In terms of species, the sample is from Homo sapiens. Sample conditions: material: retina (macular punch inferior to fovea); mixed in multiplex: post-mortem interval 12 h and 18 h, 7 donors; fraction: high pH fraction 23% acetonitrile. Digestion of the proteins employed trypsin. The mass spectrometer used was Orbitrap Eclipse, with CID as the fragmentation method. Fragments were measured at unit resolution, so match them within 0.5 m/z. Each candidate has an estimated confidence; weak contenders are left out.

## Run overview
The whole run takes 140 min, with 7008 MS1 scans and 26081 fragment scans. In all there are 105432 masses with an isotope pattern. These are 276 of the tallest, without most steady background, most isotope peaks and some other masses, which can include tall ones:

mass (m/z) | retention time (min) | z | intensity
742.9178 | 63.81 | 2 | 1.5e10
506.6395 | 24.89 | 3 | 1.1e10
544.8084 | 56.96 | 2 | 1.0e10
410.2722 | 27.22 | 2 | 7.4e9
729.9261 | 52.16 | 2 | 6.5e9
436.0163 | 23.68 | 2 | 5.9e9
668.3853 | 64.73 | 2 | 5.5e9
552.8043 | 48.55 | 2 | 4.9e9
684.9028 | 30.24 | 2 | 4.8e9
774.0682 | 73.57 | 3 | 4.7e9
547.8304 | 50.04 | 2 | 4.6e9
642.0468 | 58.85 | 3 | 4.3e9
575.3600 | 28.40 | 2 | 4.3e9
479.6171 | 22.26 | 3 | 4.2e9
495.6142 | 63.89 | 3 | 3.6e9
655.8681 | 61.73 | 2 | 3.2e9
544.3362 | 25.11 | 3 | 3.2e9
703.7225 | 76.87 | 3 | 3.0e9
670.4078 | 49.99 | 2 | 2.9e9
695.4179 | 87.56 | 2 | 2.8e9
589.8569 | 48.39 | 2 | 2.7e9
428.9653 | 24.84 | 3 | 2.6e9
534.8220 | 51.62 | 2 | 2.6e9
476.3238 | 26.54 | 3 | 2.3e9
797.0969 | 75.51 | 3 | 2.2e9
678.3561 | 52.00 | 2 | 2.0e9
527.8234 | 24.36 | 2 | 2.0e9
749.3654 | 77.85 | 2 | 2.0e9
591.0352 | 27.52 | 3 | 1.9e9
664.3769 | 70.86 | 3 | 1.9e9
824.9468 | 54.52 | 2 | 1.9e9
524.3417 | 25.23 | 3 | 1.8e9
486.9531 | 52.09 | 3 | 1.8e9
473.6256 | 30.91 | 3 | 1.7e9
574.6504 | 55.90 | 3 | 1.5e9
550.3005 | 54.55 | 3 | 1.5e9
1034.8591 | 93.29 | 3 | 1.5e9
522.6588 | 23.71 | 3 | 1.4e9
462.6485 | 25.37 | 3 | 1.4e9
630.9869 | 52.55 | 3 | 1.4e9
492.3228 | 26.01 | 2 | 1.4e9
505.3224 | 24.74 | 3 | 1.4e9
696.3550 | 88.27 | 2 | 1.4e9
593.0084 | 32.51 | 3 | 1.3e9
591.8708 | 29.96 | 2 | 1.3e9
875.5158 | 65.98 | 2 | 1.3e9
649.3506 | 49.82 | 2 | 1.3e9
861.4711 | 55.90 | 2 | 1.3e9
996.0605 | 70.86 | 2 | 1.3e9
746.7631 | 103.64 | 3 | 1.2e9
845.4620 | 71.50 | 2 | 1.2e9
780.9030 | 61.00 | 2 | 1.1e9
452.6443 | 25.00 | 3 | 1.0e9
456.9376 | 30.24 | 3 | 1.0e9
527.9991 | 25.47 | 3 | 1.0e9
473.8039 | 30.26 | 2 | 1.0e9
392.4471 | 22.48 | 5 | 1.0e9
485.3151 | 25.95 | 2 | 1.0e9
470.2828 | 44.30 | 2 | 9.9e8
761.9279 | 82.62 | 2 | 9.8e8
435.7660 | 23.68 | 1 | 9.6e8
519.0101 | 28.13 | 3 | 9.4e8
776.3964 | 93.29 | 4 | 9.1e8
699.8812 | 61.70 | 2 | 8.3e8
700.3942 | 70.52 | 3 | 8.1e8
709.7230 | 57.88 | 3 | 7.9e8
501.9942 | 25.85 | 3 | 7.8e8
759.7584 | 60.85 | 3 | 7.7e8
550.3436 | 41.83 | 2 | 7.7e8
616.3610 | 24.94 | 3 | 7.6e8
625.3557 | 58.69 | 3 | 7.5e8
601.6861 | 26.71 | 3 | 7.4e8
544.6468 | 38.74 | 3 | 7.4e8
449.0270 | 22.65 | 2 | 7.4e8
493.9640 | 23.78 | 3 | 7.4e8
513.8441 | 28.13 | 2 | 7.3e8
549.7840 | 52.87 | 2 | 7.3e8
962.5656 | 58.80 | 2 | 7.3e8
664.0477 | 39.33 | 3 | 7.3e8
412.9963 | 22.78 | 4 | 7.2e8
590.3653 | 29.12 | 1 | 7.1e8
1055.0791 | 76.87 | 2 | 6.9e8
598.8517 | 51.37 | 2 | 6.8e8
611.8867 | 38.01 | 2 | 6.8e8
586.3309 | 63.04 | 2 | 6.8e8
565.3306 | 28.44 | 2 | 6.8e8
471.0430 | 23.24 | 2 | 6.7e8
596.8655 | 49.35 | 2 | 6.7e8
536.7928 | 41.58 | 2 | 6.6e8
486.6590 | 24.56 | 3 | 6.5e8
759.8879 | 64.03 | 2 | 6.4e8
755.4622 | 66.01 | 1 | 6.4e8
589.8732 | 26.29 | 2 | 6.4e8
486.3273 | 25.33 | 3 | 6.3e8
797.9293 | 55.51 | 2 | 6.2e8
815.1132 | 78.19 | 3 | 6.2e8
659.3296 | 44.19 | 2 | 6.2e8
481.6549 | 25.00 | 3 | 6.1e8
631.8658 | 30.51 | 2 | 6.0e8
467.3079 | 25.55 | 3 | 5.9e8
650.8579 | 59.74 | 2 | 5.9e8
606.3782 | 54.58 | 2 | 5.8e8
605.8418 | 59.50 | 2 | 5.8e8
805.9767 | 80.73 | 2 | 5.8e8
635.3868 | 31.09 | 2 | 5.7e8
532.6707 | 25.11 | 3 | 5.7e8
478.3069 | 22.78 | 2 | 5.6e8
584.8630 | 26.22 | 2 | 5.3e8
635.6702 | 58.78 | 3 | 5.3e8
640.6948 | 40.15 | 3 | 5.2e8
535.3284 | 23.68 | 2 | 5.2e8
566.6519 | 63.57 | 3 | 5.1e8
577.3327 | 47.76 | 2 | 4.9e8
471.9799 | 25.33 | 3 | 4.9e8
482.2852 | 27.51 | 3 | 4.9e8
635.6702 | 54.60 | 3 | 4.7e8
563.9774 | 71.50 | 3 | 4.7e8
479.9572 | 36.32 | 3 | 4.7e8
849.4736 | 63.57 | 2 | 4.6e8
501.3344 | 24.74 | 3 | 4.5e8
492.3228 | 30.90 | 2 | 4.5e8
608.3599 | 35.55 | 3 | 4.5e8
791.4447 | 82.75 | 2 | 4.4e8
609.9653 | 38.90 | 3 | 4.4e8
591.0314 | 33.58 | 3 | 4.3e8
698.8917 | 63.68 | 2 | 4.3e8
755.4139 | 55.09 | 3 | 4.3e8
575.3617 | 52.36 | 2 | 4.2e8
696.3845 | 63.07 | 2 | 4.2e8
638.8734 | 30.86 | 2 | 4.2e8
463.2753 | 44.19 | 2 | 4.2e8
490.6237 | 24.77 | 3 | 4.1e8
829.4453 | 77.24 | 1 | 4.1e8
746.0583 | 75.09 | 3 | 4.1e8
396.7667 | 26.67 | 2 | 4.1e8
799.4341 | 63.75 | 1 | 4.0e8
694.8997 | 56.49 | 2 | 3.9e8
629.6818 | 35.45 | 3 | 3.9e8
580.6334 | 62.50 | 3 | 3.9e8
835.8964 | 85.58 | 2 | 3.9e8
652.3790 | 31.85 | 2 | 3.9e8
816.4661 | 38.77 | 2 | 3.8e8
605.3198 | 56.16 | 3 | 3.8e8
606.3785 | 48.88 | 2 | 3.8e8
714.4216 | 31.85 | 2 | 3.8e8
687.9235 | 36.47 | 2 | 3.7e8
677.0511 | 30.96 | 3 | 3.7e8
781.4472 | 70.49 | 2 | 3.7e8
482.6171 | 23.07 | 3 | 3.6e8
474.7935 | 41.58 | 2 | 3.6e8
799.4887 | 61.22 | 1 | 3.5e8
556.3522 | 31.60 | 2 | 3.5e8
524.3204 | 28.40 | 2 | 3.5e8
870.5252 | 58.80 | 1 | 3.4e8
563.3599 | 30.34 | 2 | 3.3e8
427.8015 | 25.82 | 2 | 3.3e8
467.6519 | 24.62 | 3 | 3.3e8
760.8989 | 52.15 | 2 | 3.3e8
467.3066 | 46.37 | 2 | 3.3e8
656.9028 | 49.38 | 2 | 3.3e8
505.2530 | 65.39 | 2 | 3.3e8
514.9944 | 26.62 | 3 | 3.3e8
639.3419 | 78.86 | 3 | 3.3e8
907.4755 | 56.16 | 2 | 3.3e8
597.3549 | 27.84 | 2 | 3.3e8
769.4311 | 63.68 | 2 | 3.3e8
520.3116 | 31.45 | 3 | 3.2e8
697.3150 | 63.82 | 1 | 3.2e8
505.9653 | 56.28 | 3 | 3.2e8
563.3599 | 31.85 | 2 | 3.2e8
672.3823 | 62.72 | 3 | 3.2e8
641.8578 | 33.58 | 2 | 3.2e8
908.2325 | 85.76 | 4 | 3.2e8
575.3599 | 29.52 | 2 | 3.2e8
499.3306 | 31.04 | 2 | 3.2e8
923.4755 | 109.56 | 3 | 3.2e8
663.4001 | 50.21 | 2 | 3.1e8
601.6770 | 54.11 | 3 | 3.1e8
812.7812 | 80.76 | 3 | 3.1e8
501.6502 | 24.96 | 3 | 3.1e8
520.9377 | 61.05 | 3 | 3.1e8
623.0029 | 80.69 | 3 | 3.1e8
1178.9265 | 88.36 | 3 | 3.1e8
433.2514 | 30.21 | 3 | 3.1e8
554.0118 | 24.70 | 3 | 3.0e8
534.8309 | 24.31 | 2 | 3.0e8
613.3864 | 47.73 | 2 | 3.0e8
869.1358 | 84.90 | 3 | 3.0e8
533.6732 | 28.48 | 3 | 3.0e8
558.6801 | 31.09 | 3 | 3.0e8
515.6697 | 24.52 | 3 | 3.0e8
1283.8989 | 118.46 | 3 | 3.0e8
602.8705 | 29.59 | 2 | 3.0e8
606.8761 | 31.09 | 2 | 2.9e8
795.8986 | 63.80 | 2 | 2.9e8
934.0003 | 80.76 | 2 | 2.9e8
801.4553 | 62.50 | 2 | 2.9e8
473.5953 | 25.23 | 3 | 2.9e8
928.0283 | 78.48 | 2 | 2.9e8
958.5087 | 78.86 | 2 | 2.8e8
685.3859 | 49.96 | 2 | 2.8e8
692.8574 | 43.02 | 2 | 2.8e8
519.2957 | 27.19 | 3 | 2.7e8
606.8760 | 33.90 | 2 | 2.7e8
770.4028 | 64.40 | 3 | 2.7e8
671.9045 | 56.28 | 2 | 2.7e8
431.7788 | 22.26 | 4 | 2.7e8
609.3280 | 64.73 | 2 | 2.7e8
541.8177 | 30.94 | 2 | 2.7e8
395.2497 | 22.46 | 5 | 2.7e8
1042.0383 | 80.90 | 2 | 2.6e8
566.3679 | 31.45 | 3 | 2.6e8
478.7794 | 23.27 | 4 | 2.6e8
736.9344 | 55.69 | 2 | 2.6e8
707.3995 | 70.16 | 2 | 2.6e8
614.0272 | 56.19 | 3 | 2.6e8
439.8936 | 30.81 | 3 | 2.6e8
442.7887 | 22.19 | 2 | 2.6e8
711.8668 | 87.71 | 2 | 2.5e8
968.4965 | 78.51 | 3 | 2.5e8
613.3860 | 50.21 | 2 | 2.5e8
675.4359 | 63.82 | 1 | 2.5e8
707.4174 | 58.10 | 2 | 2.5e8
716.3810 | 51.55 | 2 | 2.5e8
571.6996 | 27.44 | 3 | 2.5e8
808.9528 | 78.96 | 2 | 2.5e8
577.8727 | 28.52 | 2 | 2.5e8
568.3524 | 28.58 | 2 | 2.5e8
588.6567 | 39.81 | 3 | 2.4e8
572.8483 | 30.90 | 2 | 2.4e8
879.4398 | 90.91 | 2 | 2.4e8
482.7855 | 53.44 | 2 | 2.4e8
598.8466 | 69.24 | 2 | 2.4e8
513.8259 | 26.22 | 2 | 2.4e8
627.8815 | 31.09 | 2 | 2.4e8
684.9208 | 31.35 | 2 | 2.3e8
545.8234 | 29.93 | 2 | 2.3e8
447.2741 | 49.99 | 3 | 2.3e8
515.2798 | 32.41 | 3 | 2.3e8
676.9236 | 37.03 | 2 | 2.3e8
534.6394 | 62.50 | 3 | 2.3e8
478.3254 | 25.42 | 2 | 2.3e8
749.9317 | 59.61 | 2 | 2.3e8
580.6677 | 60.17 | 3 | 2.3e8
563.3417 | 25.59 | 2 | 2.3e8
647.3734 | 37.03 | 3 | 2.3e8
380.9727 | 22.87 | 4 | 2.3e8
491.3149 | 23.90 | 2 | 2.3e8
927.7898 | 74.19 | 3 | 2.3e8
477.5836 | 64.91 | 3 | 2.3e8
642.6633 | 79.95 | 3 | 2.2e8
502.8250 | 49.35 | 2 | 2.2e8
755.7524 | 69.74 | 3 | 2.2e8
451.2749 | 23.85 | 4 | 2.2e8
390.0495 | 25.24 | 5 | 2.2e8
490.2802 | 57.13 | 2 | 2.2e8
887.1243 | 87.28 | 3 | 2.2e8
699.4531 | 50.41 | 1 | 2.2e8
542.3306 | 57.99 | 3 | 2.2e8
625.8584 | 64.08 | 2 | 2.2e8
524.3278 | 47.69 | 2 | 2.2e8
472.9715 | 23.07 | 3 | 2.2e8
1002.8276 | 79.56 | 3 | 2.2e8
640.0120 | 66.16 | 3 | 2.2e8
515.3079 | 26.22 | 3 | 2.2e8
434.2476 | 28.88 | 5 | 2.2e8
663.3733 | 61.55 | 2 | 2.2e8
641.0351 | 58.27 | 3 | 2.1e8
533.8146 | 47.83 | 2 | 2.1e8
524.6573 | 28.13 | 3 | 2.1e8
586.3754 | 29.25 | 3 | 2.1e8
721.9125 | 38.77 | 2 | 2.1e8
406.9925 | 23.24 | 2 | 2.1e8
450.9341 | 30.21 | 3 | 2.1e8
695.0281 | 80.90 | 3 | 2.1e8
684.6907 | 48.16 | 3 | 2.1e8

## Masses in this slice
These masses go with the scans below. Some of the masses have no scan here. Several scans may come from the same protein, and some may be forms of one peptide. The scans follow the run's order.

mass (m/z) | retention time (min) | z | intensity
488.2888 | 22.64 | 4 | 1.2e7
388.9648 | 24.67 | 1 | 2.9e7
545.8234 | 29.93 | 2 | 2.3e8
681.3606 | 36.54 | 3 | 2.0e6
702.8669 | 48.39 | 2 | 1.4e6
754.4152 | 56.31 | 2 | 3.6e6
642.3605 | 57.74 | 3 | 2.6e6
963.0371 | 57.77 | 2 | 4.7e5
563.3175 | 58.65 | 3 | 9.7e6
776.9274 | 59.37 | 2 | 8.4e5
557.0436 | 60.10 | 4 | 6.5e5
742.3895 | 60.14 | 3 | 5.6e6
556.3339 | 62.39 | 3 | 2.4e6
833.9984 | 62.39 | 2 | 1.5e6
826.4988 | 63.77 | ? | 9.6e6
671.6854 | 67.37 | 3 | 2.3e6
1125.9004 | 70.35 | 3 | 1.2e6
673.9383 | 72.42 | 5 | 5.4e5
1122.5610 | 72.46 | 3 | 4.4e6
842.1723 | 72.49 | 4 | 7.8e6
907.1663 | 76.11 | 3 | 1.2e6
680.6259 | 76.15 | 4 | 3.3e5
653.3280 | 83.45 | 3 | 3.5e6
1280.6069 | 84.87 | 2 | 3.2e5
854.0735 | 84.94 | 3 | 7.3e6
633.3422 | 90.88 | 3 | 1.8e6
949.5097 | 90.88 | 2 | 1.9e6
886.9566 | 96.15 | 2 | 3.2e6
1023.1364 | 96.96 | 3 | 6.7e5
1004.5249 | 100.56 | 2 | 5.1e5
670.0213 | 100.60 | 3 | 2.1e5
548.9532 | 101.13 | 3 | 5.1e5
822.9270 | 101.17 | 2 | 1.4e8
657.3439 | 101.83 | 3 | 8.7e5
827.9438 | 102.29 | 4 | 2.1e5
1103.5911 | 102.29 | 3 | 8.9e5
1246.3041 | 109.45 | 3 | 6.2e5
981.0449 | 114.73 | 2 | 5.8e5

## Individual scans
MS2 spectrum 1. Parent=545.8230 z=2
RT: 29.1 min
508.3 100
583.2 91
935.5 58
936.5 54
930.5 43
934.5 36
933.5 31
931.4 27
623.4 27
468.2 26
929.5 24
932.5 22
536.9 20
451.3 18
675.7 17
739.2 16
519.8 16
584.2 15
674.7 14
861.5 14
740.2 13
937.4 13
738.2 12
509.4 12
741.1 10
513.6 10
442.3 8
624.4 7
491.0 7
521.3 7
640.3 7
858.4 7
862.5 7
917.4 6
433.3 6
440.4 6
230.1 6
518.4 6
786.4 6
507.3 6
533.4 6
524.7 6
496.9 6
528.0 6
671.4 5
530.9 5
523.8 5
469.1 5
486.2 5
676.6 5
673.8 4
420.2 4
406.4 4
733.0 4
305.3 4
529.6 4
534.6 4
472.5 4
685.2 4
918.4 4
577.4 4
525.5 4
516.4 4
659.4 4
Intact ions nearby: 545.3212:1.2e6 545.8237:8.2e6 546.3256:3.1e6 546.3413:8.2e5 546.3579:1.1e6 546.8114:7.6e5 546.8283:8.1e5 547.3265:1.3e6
What each peak is: none
Best match: not identified

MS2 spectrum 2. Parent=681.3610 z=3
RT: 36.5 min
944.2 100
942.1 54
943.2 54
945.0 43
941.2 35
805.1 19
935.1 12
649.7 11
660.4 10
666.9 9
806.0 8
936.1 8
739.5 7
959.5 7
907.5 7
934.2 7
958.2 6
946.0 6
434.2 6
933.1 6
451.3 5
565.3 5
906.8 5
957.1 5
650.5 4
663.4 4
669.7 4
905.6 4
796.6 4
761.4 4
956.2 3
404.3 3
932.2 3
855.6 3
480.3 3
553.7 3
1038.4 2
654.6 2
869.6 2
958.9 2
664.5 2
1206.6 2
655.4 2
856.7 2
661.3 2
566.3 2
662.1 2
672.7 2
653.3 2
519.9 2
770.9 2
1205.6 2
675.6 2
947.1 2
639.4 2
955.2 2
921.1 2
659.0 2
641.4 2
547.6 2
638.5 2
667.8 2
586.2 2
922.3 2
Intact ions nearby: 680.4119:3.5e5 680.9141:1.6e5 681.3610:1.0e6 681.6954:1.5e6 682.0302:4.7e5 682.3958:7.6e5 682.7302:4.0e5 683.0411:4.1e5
What each peak is: none
Best match: no peptide assigned

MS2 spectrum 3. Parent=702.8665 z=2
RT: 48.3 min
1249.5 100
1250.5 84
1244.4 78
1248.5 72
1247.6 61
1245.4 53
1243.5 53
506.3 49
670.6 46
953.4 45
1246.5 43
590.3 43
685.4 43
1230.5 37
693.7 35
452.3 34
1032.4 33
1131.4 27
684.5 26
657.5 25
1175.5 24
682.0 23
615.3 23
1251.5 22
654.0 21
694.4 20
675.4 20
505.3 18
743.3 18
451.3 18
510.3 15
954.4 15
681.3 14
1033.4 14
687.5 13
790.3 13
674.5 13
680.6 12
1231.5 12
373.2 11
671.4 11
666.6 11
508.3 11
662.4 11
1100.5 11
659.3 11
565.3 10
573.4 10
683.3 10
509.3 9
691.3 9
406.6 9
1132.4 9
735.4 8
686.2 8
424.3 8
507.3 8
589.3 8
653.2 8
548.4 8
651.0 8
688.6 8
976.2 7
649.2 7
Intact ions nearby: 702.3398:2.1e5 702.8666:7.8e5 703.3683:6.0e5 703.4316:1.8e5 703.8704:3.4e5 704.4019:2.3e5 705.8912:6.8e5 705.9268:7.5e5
What each peak is: 373.2 [y3], 424.3 [a1], 452.3 [b1], 615.3 [b2], 693.7 [precursor-H2O(2+)], 743.3 [b3], 790.3 [y6], 953.4 [y7], 954.4 [y7 13C], 1032.4 [b5], 1033.4 [b5 13C], 1131.4 [b6], 1132.4 [b6 13C], 1230.5 [b7], 1231.5 [b7 13C]
Best match: [TMTpro]-FYQC[Carbamidomethyl]EVVR [99%]
From: Lysine-specific demethylase 4A (KDM4A, O75164)

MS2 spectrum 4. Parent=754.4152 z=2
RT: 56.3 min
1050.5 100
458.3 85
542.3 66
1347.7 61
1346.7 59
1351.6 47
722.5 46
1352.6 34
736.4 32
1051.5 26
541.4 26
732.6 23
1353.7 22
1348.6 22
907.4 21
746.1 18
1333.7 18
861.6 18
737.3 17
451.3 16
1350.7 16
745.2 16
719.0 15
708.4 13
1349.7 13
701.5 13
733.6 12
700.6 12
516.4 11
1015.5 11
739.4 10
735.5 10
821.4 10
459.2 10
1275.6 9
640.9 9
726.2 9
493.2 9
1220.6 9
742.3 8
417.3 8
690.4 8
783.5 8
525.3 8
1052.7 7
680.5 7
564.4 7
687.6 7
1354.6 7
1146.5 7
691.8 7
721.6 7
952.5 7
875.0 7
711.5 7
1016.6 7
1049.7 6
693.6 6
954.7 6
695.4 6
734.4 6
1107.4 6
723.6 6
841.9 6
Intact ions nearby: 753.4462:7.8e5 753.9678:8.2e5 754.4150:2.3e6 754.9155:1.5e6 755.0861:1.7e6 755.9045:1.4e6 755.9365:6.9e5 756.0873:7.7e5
What each peak is: 458.3 [y4], 459.2 [y4 13C], 493.2 [b2], 680.5 [a4], 687.6 [y6], 690.4 [b4-H2O], 708.4 [b4], 745.2 [precursor-H2O(2+)], 783.5 [y7-NH3], 821.4 [b5], 1015.5 [y9], 1016.6 [y9 13C], 1050.5 [b7], 1051.5 [b7 13C], 1107.4 [b8], 1146.5 [y10], 1220.6 [b9], 1333.7 [b10]
Best match: [TMTpro]-GMTNINDGLLR [99%]
From: Inter-alpha-trypsin inhibitor heavy chain H3 (ITIH3, Q06033)

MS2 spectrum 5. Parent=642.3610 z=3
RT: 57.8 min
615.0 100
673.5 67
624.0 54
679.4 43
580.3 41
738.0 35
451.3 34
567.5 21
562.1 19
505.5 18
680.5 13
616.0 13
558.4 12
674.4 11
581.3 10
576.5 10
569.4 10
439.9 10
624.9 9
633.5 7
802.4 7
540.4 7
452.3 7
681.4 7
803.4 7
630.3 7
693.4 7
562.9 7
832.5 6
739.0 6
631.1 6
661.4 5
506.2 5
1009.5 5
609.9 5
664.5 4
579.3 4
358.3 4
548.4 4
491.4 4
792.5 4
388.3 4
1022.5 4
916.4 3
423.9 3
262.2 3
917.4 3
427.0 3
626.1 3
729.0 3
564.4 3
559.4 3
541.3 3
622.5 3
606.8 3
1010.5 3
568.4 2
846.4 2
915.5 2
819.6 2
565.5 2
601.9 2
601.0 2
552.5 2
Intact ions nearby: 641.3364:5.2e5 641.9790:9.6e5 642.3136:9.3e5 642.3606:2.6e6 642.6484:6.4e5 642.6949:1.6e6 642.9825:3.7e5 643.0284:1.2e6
What each peak is: 451.3 [y1], 452.3 [y1 13C], 540.4 [y7(2+)], 558.4 [b8-H2O(2+)], 567.5 [b8(2+)], 579.3 [b2], 580.3 [y2], 581.3 [y2 13C], 615.0 [b9-H2O(2+)], 624.0 [b9(2+)], 661.4 [y3-H2O], 673.5 [b10(2+)], 679.4 [y3], 680.5 [y3 13C], 738.0 [b11(2+)], 792.5 [y4], 846.4 [b5]
Best match: [TMTpro]-C[Carbamidomethyl]NPGLADTIVEK[TMTpro] [99%]
From: Glycogen phosphorylase, brain form (PYGB, P11216)

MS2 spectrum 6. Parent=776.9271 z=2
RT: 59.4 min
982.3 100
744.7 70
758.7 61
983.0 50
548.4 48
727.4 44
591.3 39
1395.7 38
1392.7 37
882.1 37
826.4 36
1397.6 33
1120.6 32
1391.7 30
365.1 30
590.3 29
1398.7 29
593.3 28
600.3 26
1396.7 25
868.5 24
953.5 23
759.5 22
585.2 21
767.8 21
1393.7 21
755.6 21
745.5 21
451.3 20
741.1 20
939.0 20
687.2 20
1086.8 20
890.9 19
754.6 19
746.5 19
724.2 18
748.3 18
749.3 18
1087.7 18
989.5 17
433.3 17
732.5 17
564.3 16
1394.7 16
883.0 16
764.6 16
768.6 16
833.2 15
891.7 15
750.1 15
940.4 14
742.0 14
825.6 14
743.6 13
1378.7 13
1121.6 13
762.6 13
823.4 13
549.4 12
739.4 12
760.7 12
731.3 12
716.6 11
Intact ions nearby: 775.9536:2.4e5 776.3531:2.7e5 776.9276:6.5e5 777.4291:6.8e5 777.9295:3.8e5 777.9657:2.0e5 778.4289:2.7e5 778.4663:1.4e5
What each peak is: 433.3 [b1], 564.3 [b2], 600.3 [y5], 727.4 [b3], 767.8 [precursor-H2O(2+)], 826.4 [y7], 953.5 [b5], 989.5 [y8], 1120.6 [y9], 1121.6 [y9 13C], 1378.7 [b9]
Best match: [TMTpro]-QMYPELQIAR [90%]
From: Amyloid beta precursor like protein 1 (APLP1, P51693)

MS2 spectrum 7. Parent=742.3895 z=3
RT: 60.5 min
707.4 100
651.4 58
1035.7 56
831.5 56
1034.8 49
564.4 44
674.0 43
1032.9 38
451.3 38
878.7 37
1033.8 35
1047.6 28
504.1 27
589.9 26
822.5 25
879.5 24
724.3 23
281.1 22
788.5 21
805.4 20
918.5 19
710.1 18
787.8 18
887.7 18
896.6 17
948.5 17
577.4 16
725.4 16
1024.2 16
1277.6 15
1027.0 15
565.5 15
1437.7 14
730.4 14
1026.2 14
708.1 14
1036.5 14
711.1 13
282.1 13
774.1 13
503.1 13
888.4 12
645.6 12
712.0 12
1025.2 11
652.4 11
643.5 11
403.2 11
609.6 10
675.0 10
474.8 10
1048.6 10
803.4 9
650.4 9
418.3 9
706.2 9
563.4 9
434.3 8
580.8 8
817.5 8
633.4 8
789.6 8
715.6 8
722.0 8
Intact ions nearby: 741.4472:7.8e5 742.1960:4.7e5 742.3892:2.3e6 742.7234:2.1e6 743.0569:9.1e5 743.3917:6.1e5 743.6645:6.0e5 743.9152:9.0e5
What each peak is: 434.3 [b1 or y1-NH3], 451.3 [y1], 474.8 [y5(2+)], 564.4 [y2], 565.5 [y2 13C], 589.9 [y7(2+)], 633.4 [y3-H2O], 651.4 [y3], 652.4 [y3 13C], 787.8 [b10(2+)], 788.5 [y4], 789.6 [y4 13C], 803.4 [y11(2+)], 805.4 [b4], 822.5 [b11-H2O(2+)], 831.5 [b11(2+)], 896.6 [y12(2+)], 918.5 [b5], 948.5 [y5], 1047.6 [b6], 1048.6 [b6 13C], 1277.6 [b8], 1437.7 [b9]
Best match: [TMTpro]-EWNALETEC[Carbamidomethyl]HSLK[TMTpro] [99%]
From: Sarcolemmal membrane-associated protein (SLMAP, Q14BN4)

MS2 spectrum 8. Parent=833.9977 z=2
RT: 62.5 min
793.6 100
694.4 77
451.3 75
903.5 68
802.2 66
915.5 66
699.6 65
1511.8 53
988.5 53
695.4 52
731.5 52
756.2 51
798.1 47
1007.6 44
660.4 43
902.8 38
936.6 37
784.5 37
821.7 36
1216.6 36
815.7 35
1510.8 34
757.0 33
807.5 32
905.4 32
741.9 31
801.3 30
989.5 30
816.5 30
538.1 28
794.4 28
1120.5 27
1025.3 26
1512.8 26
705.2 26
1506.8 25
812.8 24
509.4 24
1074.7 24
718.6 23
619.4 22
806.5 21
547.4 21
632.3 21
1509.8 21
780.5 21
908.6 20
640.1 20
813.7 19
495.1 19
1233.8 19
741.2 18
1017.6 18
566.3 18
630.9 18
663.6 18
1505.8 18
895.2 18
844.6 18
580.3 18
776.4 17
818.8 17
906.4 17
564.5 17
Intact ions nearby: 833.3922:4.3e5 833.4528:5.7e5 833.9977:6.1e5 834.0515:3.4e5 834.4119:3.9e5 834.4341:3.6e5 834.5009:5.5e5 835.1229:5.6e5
What each peak is: 451.3 [y1], 547.4 [b2], 566.3 [y2], 660.4 [b3], 731.5 [b4], 806.5 [y4-NH3], 844.6 [b5], 936.6 [y5], 1007.6 [y6], 1120.5 [y7], 1216.6 [b8], 1233.8 [y8]
Best match: [TMTpro]-ELIALQEDK[TMTpro] [99%]
From: Sarcolemmal membrane-associated protein (SLMAP, Q14BN4)

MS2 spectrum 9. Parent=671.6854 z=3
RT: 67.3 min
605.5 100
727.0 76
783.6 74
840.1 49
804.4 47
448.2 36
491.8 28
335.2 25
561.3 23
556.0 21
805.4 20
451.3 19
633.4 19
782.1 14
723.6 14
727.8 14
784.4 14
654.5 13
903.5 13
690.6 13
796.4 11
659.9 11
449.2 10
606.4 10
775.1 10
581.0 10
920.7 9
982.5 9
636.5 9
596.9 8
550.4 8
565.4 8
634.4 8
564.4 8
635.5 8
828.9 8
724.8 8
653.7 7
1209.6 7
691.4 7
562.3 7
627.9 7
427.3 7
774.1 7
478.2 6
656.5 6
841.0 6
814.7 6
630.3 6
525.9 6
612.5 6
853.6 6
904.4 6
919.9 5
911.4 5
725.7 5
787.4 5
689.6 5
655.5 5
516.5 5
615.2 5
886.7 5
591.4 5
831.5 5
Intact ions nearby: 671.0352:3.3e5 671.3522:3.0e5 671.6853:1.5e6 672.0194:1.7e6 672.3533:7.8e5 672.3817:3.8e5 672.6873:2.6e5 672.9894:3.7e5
What each peak is: 335.2 [y2], 448.2 [y3], 449.2 [y3 13C], 491.8 [b6(2+)], 516.5 [y8(2+)], 556.0 [b7(2+)], 561.3 [y4], 562.3 [y4 13C], 581.0 [y9(2+)], 605.5 [b8(2+) or a3], 633.4 [b3], 634.4 [b3 13C], 727.0 [b10(2+)], 783.6 [b11(2+)], 787.4 [y6-NH3], 796.4 [b4], 804.4 [y6], 805.4 [y6 13C], 840.1 [b12(2+)], 853.6 [b5], 903.5 [y7], 904.4 [y7 13C], 919.9 [b13(2+)], 982.5 [b6], 1209.6 [b8]
Best match: [TMTpro]-SLQYGEQVNEILC[Carbamidomethyl]R [99%]
From: DnaJ homolog subfamily C member 13 (DNAJC13, O75165)

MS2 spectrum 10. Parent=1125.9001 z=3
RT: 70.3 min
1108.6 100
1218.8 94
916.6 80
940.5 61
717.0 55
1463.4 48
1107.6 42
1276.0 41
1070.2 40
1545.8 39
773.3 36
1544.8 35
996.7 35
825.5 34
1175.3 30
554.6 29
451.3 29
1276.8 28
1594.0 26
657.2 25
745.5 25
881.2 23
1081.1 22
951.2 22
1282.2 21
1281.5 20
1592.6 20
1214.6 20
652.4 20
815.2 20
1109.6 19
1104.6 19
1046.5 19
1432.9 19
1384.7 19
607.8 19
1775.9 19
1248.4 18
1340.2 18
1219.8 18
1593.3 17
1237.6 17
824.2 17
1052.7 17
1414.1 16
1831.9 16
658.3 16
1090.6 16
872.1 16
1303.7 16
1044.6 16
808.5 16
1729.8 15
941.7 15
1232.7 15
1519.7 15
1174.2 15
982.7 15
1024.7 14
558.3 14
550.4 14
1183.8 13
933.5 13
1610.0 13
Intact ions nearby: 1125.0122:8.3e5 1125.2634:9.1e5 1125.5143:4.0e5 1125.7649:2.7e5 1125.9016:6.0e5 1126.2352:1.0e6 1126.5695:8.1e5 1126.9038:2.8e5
What each peak is: 451.3 [y1], 550.4 [y2], 652.4 [b9(2+)], 717.0 [b10(2+)], 773.3 [b11(2+) or y10(2+)], 808.5 [y4-NH3 or y11(2+)], 824.2 [b12(2+)], 825.5 [y4], 872.1 [b13-H2O(2+)], 881.2 [b13(2+)], 916.6 [b14(2+)], 933.5 [b5], 940.5 [y5], 941.7 [y5 13C], 996.7 [b15(2+)], 1046.5 [b6], 1070.2 [b16(2+)], 1090.6 [y7-H2O], 1108.6 [y7], 1109.6 [y7 13C], 1174.2 [b18-H2O(2+)], 1214.6 [b8-H2O], 1218.8 [b19(2+)], 1232.7 [b8], 1237.6 [y8], 1276.0 [b20(2+)], 1303.7 [b9], 1340.2 [b21(2+)], 1384.7 [y9], 1414.1 [b22(2+)], 1463.4 [b23(2+)], 1544.8 [y10], 1545.8 [b11], 1729.8 [y12], 1831.9 [b14]
Best match: [TMTpro]-AYHEQLSVAEITNAC[Carbamidomethyl]FEPAN[Deamidated]QM[Oxidation]VK[TMTpro] [98%]
From: Tubulin alpha-1A chain (TUBA1A, Q71U36) (or a close relative)

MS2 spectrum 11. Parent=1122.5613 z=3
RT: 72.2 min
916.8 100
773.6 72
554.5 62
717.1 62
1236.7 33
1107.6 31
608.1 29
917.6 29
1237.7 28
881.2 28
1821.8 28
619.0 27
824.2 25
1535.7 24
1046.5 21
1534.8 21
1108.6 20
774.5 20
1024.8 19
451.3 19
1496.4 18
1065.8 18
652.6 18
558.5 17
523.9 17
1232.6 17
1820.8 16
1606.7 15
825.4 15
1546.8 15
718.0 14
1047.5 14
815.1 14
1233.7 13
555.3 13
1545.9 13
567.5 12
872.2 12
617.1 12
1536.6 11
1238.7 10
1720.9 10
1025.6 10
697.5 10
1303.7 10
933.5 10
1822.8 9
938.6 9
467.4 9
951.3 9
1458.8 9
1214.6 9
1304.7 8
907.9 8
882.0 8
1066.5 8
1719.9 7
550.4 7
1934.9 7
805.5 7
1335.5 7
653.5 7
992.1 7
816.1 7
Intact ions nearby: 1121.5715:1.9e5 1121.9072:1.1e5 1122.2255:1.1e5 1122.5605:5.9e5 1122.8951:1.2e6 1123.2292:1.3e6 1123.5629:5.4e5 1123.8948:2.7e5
Compared with scan 10, the neutral mass is about 10.02 Da lighter. The peaks in common include scan 10's b9(2+), b10(2+), b11, b12(2+), b13(2+), b14(2+), y1 and y2. Moved by the same mass, divided by the ion's charge: that scan's b15(2+) to 992.1, b21(2+) to 1335.5, y10 to 1534.8, y12 to 1719.9.
What each peak is: 451.3 [y1], 467.4 [b5(2+)], 523.9 [b6(2+)], 550.4 [y2], 554.5 [y7(2+)], 567.5 [b7(2+)], 617.1 [b8(2+)], 619.0 [y8(2+)], 652.6 [b9(2+)], 697.5 [y3], 717.1 [b10(2+)], 773.6 [b11(2+)], 805.5 [b4], 815.1 [b12-H2O(2+)], 824.2 [b12(2+)], 872.2 [b13-H2O(2+)], 881.2 [b13(2+)], 916.8 [b14(2+)], 933.5 [b5], 992.1 [b15(2+)], 1046.5 [b6], 1047.5 [b6 13C], 1065.8 [b16(2+)], 1107.6 [y7], 1108.6 [y7 13C], 1232.6 [b8], 1233.7 [b8 13C], 1236.7 [y8], 1237.7 [y8 13C], 1303.7 [b9], 1304.7 [b9 13C], 1335.5 [b21(2+)], 1534.8 [y10], 1535.7 [y10 13C], 1545.9 [b11], 1546.8 [b11 13C], 1719.9 [y12], 1820.8 [y13]
Best match: [TMTpro]-AYHEQLSVAEITNAC[Trioxidation]FEPANQM[Oxidation]VK[TMTpro] [90%]
From: Tubulin alpha-1A chain (TUBA1A, Q71U36) (or a close relative)

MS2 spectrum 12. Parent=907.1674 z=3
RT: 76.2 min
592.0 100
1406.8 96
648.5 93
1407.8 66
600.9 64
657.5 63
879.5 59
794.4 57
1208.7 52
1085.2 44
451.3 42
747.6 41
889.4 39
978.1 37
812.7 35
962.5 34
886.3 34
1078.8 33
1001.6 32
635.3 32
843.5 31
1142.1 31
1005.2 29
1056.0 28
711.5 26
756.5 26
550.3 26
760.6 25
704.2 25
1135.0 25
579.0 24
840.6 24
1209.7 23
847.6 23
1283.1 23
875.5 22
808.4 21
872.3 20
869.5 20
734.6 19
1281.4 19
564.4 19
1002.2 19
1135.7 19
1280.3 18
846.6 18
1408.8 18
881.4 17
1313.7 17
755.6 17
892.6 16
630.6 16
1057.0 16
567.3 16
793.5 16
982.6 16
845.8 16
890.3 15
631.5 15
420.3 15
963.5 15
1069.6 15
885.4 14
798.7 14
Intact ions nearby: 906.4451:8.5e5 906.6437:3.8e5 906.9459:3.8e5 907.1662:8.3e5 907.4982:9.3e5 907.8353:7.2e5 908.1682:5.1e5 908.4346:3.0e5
What each peak is: 420.3 [b1], 451.3 [y1], 550.3 [b7(2+)], 564.4 [y2], 600.9 [b8(2+)], 635.3 [b3], 648.5 [b9-H2O(2+)], 657.5 [b9(2+)], 704.2 [y10(2+)], 711.5 [y3], 747.6 [b11-H2O(2+)], 756.5 [b11(2+)], 760.6 [y11(2+)], 840.6 [y4], 847.6 [b5], 869.5 [b13(2+)], 879.5 [y13(2+)], 962.5 [b6], 963.5 [b6 13C], 982.6 [y6], 1005.2 [b16(2+)], 1069.6 [b17-H2O(2+)], 1078.8 [b17(2+)], 1135.0 [b18(2+)], 1208.7 [y8], 1209.7 [y8 13C], 1313.7 [b9], 1406.8 [y10], 1407.8 [y10 13C]
Best match: [TMTpro]-DNTVIDHTLPTPEAAEFLK[TMTpro] [99%]
From: Lysine-specific demethylase 4A (KDM4A, O75164)

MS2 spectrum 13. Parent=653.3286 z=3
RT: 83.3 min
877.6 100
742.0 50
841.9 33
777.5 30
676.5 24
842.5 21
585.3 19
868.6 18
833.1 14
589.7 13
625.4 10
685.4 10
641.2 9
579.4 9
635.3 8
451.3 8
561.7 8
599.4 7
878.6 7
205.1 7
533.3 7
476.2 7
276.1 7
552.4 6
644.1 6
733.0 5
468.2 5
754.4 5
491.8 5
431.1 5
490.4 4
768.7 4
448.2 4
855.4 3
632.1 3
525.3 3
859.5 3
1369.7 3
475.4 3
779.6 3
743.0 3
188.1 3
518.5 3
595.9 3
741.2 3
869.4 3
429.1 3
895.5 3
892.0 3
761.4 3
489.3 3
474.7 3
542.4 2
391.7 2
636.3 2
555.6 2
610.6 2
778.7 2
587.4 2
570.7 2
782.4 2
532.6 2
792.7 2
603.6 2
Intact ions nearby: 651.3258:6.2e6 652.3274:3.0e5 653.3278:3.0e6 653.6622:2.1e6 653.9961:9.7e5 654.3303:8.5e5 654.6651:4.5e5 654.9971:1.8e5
What each peak is: 205.1 [y1], 276.1 [y2], 475.4 [b2], 476.2 [y4], 599.4 [b8(2+)], 635.3 [b3], 636.3 [b3 13C], 641.2 [b9-H2O(2+) or b9-NH3(2+)], 676.5 [b10-H2O(2+)], 685.4 [b10(2+)], 742.0 [b11(2+)], 754.4 [a4], 761.4 [y7], 777.5 [b12(2+)], 782.4 [b4], 833.1 [b13-H2O(2+)], 841.9 [b13(2+)], 868.6 [b14-H2O(2+)], 877.6 [b14(2+)], 895.5 [b5], 1369.7 [b10]
Best match: [TMTpro]-AVC[Carbamidomethyl]M[Oxidation]LSNTTAIAEAW [99%]
From: Tubulin alpha-1A chain (TUBA1A, Q71U36) (or a close relative)

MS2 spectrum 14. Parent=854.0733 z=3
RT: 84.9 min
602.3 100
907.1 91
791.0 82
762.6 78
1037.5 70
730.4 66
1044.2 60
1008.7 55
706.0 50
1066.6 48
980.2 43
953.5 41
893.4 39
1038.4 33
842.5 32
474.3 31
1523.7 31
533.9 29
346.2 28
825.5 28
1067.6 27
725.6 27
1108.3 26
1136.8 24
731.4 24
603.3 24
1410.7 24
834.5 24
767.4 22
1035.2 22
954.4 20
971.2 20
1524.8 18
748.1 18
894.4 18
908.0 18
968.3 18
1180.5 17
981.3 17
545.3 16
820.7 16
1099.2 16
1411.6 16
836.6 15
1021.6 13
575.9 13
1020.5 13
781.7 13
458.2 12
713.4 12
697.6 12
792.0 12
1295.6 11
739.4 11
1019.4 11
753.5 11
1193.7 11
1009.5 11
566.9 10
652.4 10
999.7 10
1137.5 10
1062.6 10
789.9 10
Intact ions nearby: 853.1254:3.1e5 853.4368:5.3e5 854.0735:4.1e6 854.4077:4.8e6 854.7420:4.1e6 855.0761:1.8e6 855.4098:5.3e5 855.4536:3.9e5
What each peak is: 346.2 [y3], 474.3 [y4], 533.9 [b6(2+)], 545.3 [y5], 566.9 [y11-H2O(2+)], 575.9 [y11(2+)], 602.3 [y6], 603.3 [y6 13C], 652.4 [b3], 706.0 [b9(2+)], 713.4 [y7-NH3], 730.4 [y7], 731.4 [y7 13C], 748.1 [y14(2+)], 753.5 [b10-H2O(2+)], 762.6 [b10(2+)], 767.4 [b4], 791.0 [b11(2+)], 825.5 [b12-H2O(2+)], 834.5 [b12(2+)], 893.4 [y8], 894.4 [y8 13C], 907.1 [b13-H2O(2+)], 953.5 [b5], 954.4 [b5 13C], 980.2 [b14(2+)], 1008.7 [b15(2+)], 1019.4 [y18(2+) or y10-H2O], 1035.2 [b16-H2O(2+)], 1037.5 [y10], 1038.4 [y10 13C], 1044.2 [b16(2+)], 1066.6 [b6], 1067.6 [b6 13C], 1099.2 [b17-H2O(2+)], 1108.3 [b17(2+)], 1136.8 [b18(2+)], 1180.5 [b7], 1193.7 [b19(2+)], 1295.6 [b8], 1410.7 [b9], 1411.6 [b9 13C], 1523.7 [b10], 1524.8 [b10 13C]
Best match: [TMTpro]-AFEDWLNDDLGSYQGAQGNR [99%]
From: ADP-ribosylation factor GTPase-activating protein 1 (ARFGAP1, Q8N6T3)

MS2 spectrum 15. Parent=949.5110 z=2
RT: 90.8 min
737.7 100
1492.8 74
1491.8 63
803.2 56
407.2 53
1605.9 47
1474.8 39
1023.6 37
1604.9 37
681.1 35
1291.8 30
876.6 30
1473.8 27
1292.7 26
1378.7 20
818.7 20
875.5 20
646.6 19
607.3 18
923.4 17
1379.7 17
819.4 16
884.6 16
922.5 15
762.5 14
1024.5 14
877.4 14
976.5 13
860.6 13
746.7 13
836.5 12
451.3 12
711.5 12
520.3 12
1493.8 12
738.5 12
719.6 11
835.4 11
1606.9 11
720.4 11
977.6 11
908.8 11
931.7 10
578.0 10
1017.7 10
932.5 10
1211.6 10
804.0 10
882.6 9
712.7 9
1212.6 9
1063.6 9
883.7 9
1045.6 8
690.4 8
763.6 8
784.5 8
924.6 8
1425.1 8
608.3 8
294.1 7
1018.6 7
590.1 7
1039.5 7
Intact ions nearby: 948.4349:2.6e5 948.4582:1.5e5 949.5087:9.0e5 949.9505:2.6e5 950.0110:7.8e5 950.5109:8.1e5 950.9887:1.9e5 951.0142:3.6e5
What each peak is: 294.1 [y2], 407.2 [y3], 520.3 [y4 or b2], 607.3 [y5], 608.3 [y5 13C], 720.4 [y6], 762.5 [b4], 763.6 [b4 13C], 835.4 [y7], 875.5 [b5], 922.5 [y8], 976.5 [b6], 1023.6 [y9], 1024.5 [y9 13C], 1045.6 [b7-H2O], 1063.6 [b7], 1291.8 [b9], 1292.7 [b9 13C], 1378.7 [y12 or b10], 1473.8 [b11-H2O], 1474.8 [b11-NH3], 1491.8 [b11], 1604.9 [b12]
Best match: [TMTpro]-QSLELTSDLSILQM[Oxidation] [99%]
From: Sarcolemmal membrane-associated protein (SLMAP, Q14BN4)

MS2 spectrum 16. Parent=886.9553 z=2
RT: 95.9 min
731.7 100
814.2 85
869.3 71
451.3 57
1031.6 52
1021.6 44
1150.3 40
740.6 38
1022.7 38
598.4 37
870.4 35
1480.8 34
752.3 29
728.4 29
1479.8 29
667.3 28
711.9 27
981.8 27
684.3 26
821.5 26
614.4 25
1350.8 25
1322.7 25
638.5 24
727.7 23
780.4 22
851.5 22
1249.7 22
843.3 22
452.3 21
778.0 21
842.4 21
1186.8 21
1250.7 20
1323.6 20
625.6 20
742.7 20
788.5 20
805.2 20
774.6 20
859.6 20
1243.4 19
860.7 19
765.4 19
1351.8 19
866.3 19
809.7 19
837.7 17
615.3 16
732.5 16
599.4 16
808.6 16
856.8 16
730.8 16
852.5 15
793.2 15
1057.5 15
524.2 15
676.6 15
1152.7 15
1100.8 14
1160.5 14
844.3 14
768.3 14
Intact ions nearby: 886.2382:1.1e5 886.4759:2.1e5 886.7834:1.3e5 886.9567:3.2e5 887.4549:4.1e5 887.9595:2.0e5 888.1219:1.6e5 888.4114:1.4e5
What each peak is: 524.2 [y4], 667.3 [a4], 752.3 [y6], 780.4 [a5], 808.6 [b5], 851.5 [y7], 852.5 [y7 13C], 1021.6 [b7], 1249.7 [b9], 1250.7 [b9 13C], 1350.8 [b10], 1351.8 [b10 13C], 1479.8 [b11]
Best match: [TMTpro]-FDGALNVDLTEFQ [80%]; else something unlisted [20%]
From: Tubulin alpha-1A chain (TUBA1A, Q71U36) (or a close relative), if the peptide is right

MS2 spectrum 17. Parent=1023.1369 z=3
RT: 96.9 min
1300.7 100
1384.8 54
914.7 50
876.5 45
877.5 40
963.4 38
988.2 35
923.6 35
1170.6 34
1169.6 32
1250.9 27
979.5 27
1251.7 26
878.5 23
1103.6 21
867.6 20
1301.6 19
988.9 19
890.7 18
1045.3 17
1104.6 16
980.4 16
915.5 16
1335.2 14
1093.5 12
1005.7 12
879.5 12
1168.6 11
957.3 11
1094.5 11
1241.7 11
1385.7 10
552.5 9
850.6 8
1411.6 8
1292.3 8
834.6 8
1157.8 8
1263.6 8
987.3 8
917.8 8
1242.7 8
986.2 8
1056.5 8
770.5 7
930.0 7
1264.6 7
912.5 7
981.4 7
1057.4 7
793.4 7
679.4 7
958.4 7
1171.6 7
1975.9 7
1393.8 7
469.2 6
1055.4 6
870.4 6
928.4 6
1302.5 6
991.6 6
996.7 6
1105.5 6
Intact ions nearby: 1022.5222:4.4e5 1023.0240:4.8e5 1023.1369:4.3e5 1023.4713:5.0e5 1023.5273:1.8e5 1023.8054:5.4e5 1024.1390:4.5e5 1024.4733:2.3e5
What each peak is: 469.2 [y4], 552.5 [b7(2+)], 770.5 [b10(2+)], 850.6 [b11(2+)], 890.7 [b5], 914.7 [b13(2+)], 979.5 [y8], 980.4 [y8 13C], 988.2 [b14(2+)], 1045.3 [b15(2+)], 1093.5 [y9 or b16(2+)], 1103.6 [b7], 1104.6 [b7 13C], 1157.8 [b17(2+)], 1241.7 [b18-H2O(2+)], 1250.9 [b18(2+)], 1263.6 [b8], 1264.6 [b8 13C]
Best match: [TMTpro]-VQDENNVC[Carbamidomethyl]FEC[Carbamidomethyl]GAFNPQWVSVTY [90%]
From: ADP-ribosylation factor GTPase-activating protein 1 (ARFGAP1, Q8N6T3)

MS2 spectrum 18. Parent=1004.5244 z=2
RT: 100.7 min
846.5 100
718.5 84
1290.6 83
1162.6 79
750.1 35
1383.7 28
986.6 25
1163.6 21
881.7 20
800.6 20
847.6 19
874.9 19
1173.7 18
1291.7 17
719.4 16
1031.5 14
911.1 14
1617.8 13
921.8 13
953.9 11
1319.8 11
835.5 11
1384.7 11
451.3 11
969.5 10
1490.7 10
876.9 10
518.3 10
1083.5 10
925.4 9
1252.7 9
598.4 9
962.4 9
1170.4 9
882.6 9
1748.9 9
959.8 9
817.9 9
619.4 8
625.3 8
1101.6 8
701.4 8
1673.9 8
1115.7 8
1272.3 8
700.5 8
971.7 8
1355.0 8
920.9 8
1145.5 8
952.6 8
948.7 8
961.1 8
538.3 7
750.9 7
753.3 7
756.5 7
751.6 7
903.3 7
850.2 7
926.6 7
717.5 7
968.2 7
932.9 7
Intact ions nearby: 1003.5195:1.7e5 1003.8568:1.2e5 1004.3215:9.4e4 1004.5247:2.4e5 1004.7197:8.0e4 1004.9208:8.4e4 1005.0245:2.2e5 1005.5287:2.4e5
What each peak is: 518.3 [b2], 538.3 [y4], 619.4 [b3], 625.3 [y5], 700.5 [b4-H2O], 701.4 [b4-NH3], 718.5 [b4], 719.4 [b4 13C], 835.5 [y7], 846.5 [b5], 847.6 [b5 13C], 1145.5 [y10-NH3], 1162.6 [y10], 1163.6 [y10 13C], 1173.7 [b8], 1252.7 [b9-H2O], 1290.6 [y11], 1291.7 [y11 13C], 1383.7 [b10], 1384.7 [b10 13C], 1490.7 [y13], 1617.8 [b12], 1748.9 [b13]
Best match: [TMTpro]-NVTVQPDDPISFMQL [99%]
From: Coatomer subunit beta (COPB1, P53618)

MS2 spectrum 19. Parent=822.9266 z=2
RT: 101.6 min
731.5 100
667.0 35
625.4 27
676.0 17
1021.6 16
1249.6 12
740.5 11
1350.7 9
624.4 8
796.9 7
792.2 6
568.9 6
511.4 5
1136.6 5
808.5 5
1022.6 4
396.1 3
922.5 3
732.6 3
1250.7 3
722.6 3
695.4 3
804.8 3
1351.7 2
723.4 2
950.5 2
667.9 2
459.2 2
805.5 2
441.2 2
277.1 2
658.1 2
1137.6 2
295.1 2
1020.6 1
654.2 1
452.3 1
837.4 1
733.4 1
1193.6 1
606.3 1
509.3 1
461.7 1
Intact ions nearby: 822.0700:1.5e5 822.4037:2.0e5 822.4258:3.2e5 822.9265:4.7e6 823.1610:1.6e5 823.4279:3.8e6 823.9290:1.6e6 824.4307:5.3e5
What each peak is: 396.1 [y3], 452.3 [b1], 509.3 [y4], 624.4 [y5 or b3], 695.4 [b4], 808.5 [b5], 922.5 [b6], 1021.6 [y9 or b7], 1136.6 [b8], 1137.6 [b8 13C], 1249.6 [b9], 1250.7 [b9 13C], 1350.7 [b10], 1351.7 [b10 13C]
Best match: [TMTpro]-FDGALNVDLTEF [98%]
From: Tubulin alpha-1A chain (TUBA1A, Q71U36) (or a close relative)

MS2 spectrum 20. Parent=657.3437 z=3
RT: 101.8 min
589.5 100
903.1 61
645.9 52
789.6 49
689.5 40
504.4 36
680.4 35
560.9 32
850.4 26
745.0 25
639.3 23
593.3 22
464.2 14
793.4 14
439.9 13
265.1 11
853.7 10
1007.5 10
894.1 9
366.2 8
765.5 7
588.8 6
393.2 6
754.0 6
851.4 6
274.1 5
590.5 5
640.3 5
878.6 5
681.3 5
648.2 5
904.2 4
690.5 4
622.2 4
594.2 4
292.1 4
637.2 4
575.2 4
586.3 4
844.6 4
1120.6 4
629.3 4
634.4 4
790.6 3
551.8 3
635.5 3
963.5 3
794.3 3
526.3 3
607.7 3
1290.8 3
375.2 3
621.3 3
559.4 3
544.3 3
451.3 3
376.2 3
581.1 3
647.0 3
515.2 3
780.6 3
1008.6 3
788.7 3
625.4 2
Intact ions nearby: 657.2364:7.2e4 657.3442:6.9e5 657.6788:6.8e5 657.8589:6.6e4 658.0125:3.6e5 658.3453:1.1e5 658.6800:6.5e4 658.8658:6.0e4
What each peak is: 265.1 [y2], 375.2 [y3-H2O], 393.2 [y3], 439.9 [b5(2+)], 464.2 [y4], 504.4 [b6(2+)], 560.9 [b7(2+)], 575.2 [y5-H2O], 589.5 [b8(2+)], 593.3 [y5], 594.2 [y5 13C], 634.4 [b3], 645.9 [b9(2+)], 680.4 [y6], 681.3 [y6 13C], 689.5 [b10(2+)], 745.0 [b11-H2O(2+)], 754.0 [b11(2+)], 765.5 [b4], 789.6 [b12(2+)], 793.4 [y7], 794.3 [y7 13C], 850.4 [y8], 851.4 [y8 13C], 853.7 [b13(2+)], 878.6 [b5], 894.1 [b14-H2O(2+)], 903.1 [b14(2+)], 963.5 [y9], 1007.5 [b6], 1008.6 [b6 13C], 1120.6 [b7], 1290.8 [b9]
Best match: [TMTpro]-SLEMLELGLSEAQVM[Oxidation] [99%]
From: Kinesin light chain 1 (KLC1, Q07866)

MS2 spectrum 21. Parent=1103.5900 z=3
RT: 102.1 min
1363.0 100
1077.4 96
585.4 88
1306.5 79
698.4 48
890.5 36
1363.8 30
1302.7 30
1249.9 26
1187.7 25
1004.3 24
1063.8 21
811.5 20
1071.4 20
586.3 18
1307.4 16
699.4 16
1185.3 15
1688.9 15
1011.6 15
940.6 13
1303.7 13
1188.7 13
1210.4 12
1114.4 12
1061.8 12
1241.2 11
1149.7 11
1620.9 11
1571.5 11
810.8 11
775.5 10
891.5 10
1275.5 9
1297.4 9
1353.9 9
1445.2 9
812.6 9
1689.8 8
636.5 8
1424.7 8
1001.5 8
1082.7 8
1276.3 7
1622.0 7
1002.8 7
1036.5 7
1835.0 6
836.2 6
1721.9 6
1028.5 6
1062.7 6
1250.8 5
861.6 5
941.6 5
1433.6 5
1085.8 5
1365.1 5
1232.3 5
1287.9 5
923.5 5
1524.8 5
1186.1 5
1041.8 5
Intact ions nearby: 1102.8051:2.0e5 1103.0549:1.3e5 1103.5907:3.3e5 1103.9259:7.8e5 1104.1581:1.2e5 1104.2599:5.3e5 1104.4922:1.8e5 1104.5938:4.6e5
What each peak is: 585.4 [y5], 586.3 [y5 13C], 698.4 [y6], 699.4 [y6 13C], 775.5 [b5], 861.6 [y16(2+)], 890.5 [b6], 891.5 [b6 13C], 923.5 [y8-NH3], 940.6 [y8], 941.6 [y8 13C], 1004.3 [y19(2+)], 1011.6 [y9], 1061.8 [y20(2+)], 1082.7 [y10], 1114.4 [b19(2+)], 1149.7 [b20(2+)], 1185.3 [b21(2+)], 1187.7 [b9], 1188.7 [b9 13C], 1210.4 [y23(2+)], 1249.9 [b22(2+)], 1297.4 [b23-H2O(2+)], 1302.7 [b10], 1303.7 [b10 13C], 1306.5 [b23(2+)], 1353.9 [b24-H2O(2+)], 1363.0 [b24(2+)], 1424.7 [y13], 1620.9 [y15], 1622.0 [y15 13C], 1688.9 [b14], 1689.8 [b14 13C], 1721.9 [y16]
Best match: [TMTpro]-GLTQADPSLDPTSTPVDNLAAEILPAELR [90%]
From: Protein Hook homolog 2 (HOOK2, Q96ED9)

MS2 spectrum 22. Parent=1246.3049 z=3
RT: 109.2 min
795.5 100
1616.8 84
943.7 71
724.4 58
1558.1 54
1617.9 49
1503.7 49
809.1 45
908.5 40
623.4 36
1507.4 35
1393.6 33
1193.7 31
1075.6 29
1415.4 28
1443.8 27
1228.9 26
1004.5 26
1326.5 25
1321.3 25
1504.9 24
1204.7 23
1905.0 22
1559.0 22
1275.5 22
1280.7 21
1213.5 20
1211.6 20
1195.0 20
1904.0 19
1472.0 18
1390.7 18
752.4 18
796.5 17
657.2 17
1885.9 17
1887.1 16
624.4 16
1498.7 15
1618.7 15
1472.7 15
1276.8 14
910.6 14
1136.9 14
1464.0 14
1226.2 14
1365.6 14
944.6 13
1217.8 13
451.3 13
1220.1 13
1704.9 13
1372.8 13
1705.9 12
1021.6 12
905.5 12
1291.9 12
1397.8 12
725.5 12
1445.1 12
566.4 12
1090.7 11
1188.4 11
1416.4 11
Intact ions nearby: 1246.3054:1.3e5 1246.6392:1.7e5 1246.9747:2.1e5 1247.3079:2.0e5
What each peak is: 451.3 [y1], 566.4 [y2], 623.4 [y3], 624.4 [y3 13C], 724.4 [y4], 725.5 [y4 13C], 752.4 [b12(2+)], 795.5 [y5], 796.5 [y5 13C], 809.1 [b13(2+)], 905.5 [b6], 908.5 [y6], 943.7 [b16-H2O(2+)], 1004.5 [b7], 1021.6 [y7], 1075.6 [b8], 1090.7 [b18(2+)], 1193.7 [y9], 1204.7 [b9], 1220.1 [b20-H2O(2+)], 1275.5 [b10], 1280.7 [y10], 1390.7 [b11], 1415.4 [b24(2+)], 1443.8 [y11], 1472.0 [b25(2+)], 1503.7 [b12], 1504.9 [b12 13C], 1507.4 [b26(2+)], 1558.1 [b27(2+)], 1616.8 [b13], 1617.9 [b13 13C], 1704.9 [y13], 1705.9 [y13 13C], 1904.0 [b16], 1905.0 [b16 13C]
Best match: [TMTpro]-GAIDEDVAEADIISTVEFNYSGDLLATGDK[TMTpro] [99%]
From: Serine/threonine-protein phosphatase 2A 55 kDa regulatory subunit B delta isoform (PPP2R2D, Q66LE6)

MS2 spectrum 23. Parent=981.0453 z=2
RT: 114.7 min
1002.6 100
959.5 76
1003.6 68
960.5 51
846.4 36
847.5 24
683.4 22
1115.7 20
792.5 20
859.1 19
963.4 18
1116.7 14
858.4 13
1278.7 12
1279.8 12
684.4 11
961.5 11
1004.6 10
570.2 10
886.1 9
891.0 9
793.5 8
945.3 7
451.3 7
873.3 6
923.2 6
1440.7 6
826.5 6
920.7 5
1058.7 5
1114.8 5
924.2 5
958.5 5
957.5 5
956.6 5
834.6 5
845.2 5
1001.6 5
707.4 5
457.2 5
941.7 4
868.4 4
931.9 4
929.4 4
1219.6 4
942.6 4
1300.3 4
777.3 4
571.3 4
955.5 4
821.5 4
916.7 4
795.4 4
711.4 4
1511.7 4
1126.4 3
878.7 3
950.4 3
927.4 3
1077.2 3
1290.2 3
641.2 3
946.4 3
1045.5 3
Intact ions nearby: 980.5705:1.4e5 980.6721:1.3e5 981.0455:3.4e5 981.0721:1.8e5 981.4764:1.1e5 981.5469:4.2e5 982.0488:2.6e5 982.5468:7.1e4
What each peak is: none
Best match: no confident match

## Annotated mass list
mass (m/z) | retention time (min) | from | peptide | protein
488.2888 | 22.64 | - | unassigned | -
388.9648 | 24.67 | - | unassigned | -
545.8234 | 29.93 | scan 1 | unassigned | -
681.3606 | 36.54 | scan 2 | unassigned | -
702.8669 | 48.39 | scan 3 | [TMTpro]-FYQC[Carbamidomethyl]EVVR | KDM4A
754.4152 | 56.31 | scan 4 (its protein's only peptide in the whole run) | [TMTpro]-GMTNINDGLLR | ITIH3 (rests on one peptide)
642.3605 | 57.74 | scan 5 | [TMTpro]-C[Carbamidomethyl]NPGLADTIVEK[TMTpro] | PYGB
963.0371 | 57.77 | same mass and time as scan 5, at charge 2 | [TMTpro]-C[Carbamidomethyl]NPGLADTIVEK[TMTpro] | PYGB
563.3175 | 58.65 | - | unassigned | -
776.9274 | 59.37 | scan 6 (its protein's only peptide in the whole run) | [TMTpro]-QMYPELQIAR | APLP1 (rests on one peptide)
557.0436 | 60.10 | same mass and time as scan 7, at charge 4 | [TMTpro]-EWNALETEC[Carbamidomethyl]HSLK[TMTpro] | SLMAP
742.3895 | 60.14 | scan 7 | [TMTpro]-EWNALETEC[Carbamidomethyl]HSLK[TMTpro] | SLMAP
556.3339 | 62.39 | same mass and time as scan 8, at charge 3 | [TMTpro]-ELIALQEDK[TMTpro] | SLMAP
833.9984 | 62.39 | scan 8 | [TMTpro]-ELIALQEDK[TMTpro] | SLMAP
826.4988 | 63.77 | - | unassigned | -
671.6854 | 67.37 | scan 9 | [TMTpro]-SLQYGEQVNEILC[Carbamidomethyl]R | DNAJC13
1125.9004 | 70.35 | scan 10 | [TMTpro]-AYHEQLSVAEITNAC[Carbamidomethyl]FEPAN[Deamidated]QM[Oxidation]VK[TMTpro] | TUBA1A (or a close relative)
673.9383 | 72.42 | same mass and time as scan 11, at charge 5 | [TMTpro]-AYHEQLSVAEITNAC[Trioxidation]FEPANQM[Oxidation]VK[TMTpro] | TUBA1A (or a close relative)
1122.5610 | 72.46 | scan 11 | [TMTpro]-AYHEQLSVAEITNAC[Trioxidation]FEPANQM[Oxidation]VK[TMTpro] | TUBA1A (or a close relative)
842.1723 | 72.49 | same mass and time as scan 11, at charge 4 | [TMTpro]-AYHEQLSVAEITNAC[Trioxidation]FEPANQM[Oxidation]VK[TMTpro] | TUBA1A (or a close relative)
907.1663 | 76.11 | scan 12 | [TMTpro]-DNTVIDHTLPTPEAAEFLK[TMTpro] | KDM4A
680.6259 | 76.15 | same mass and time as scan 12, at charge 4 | [TMTpro]-DNTVIDHTLPTPEAAEFLK[TMTpro] | KDM4A
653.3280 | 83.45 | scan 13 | [TMTpro]-AVC[Carbamidomethyl]M[Oxidation]LSNTTAIAEAW | TUBA1A (or a close relative)
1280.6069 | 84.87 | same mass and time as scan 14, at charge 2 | [TMTpro]-AFEDWLNDDLGSYQGAQGNR | ARFGAP1
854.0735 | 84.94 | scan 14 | [TMTpro]-AFEDWLNDDLGSYQGAQGNR | ARFGAP1
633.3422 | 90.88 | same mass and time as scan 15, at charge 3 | [TMTpro]-QSLELTSDLSILQM[Oxidation] | SLMAP
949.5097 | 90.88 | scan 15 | [TMTpro]-QSLELTSDLSILQM[Oxidation] | SLMAP
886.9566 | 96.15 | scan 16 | [TMTpro]-FDGALNVDLTEFQ (uncertain) | TUBA1A (or a close relative), if the peptide is right
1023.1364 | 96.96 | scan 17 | [TMTpro]-VQDENNVC[Carbamidomethyl]FEC[Carbamidomethyl]GAFNPQWVSVTY | ARFGAP1
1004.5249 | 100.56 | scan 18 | [TMTpro]-NVTVQPDDPISFMQL | COPB1
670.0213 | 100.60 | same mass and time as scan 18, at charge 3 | [TMTpro]-NVTVQPDDPISFMQL | COPB1
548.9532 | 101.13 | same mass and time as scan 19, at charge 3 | [TMTpro]-FDGALNVDLTEF | TUBA1A (or a close relative)
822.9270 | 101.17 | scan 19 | [TMTpro]-FDGALNVDLTEF | TUBA1A (or a close relative)
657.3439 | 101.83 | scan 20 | [TMTpro]-SLEMLELGLSEAQVM[Oxidation] | KLC1
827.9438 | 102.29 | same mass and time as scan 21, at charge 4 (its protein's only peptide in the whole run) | [TMTpro]-GLTQADPSLDPTSTPVDNLAAEILPAELR | HOOK2 (rests on one peptide)
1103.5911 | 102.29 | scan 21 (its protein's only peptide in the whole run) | [TMTpro]-GLTQADPSLDPTSTPVDNLAAEILPAELR | HOOK2 (rests on one peptide)
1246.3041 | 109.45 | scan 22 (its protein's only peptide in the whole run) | [TMTpro]-GAIDEDVAEADIISTVEFNYSGDLLATGDK[TMTpro] | PPP2R2D (rests on one peptide)
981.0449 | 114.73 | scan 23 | unassigned | -

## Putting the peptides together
- Scans 3 and 12: 2 peptides of Lysine-specific demethylase 4A (KDM4A, O75164). These scans cover residues 337-355 and 914-921 of its 1064 residues.
- Scans 7, 8 and 15: 3 peptides of Sarcolemmal membrane-associated protein (SLMAP, Q14BN4). These scans cover residues 239-247, 665-677 and 700-713 of its 828 residues.
- Scans 10, 11, 13 and 19: 3 peptides of Tubulin alpha-1A chain (TUBA1A, Q71U36). These scans cover residues 244-255, 281-304 and 374-388 of its 451 residues. Each could also come from a close relative. Scan 16 may belong here too.
- Scans 14 and 17: 2 peptides of ADP-ribosylation factor GTPase-activating protein 1 (ARFGAP1, Q8N6T3). These scans cover residues 15-37 and 163-182 of its 406 residues.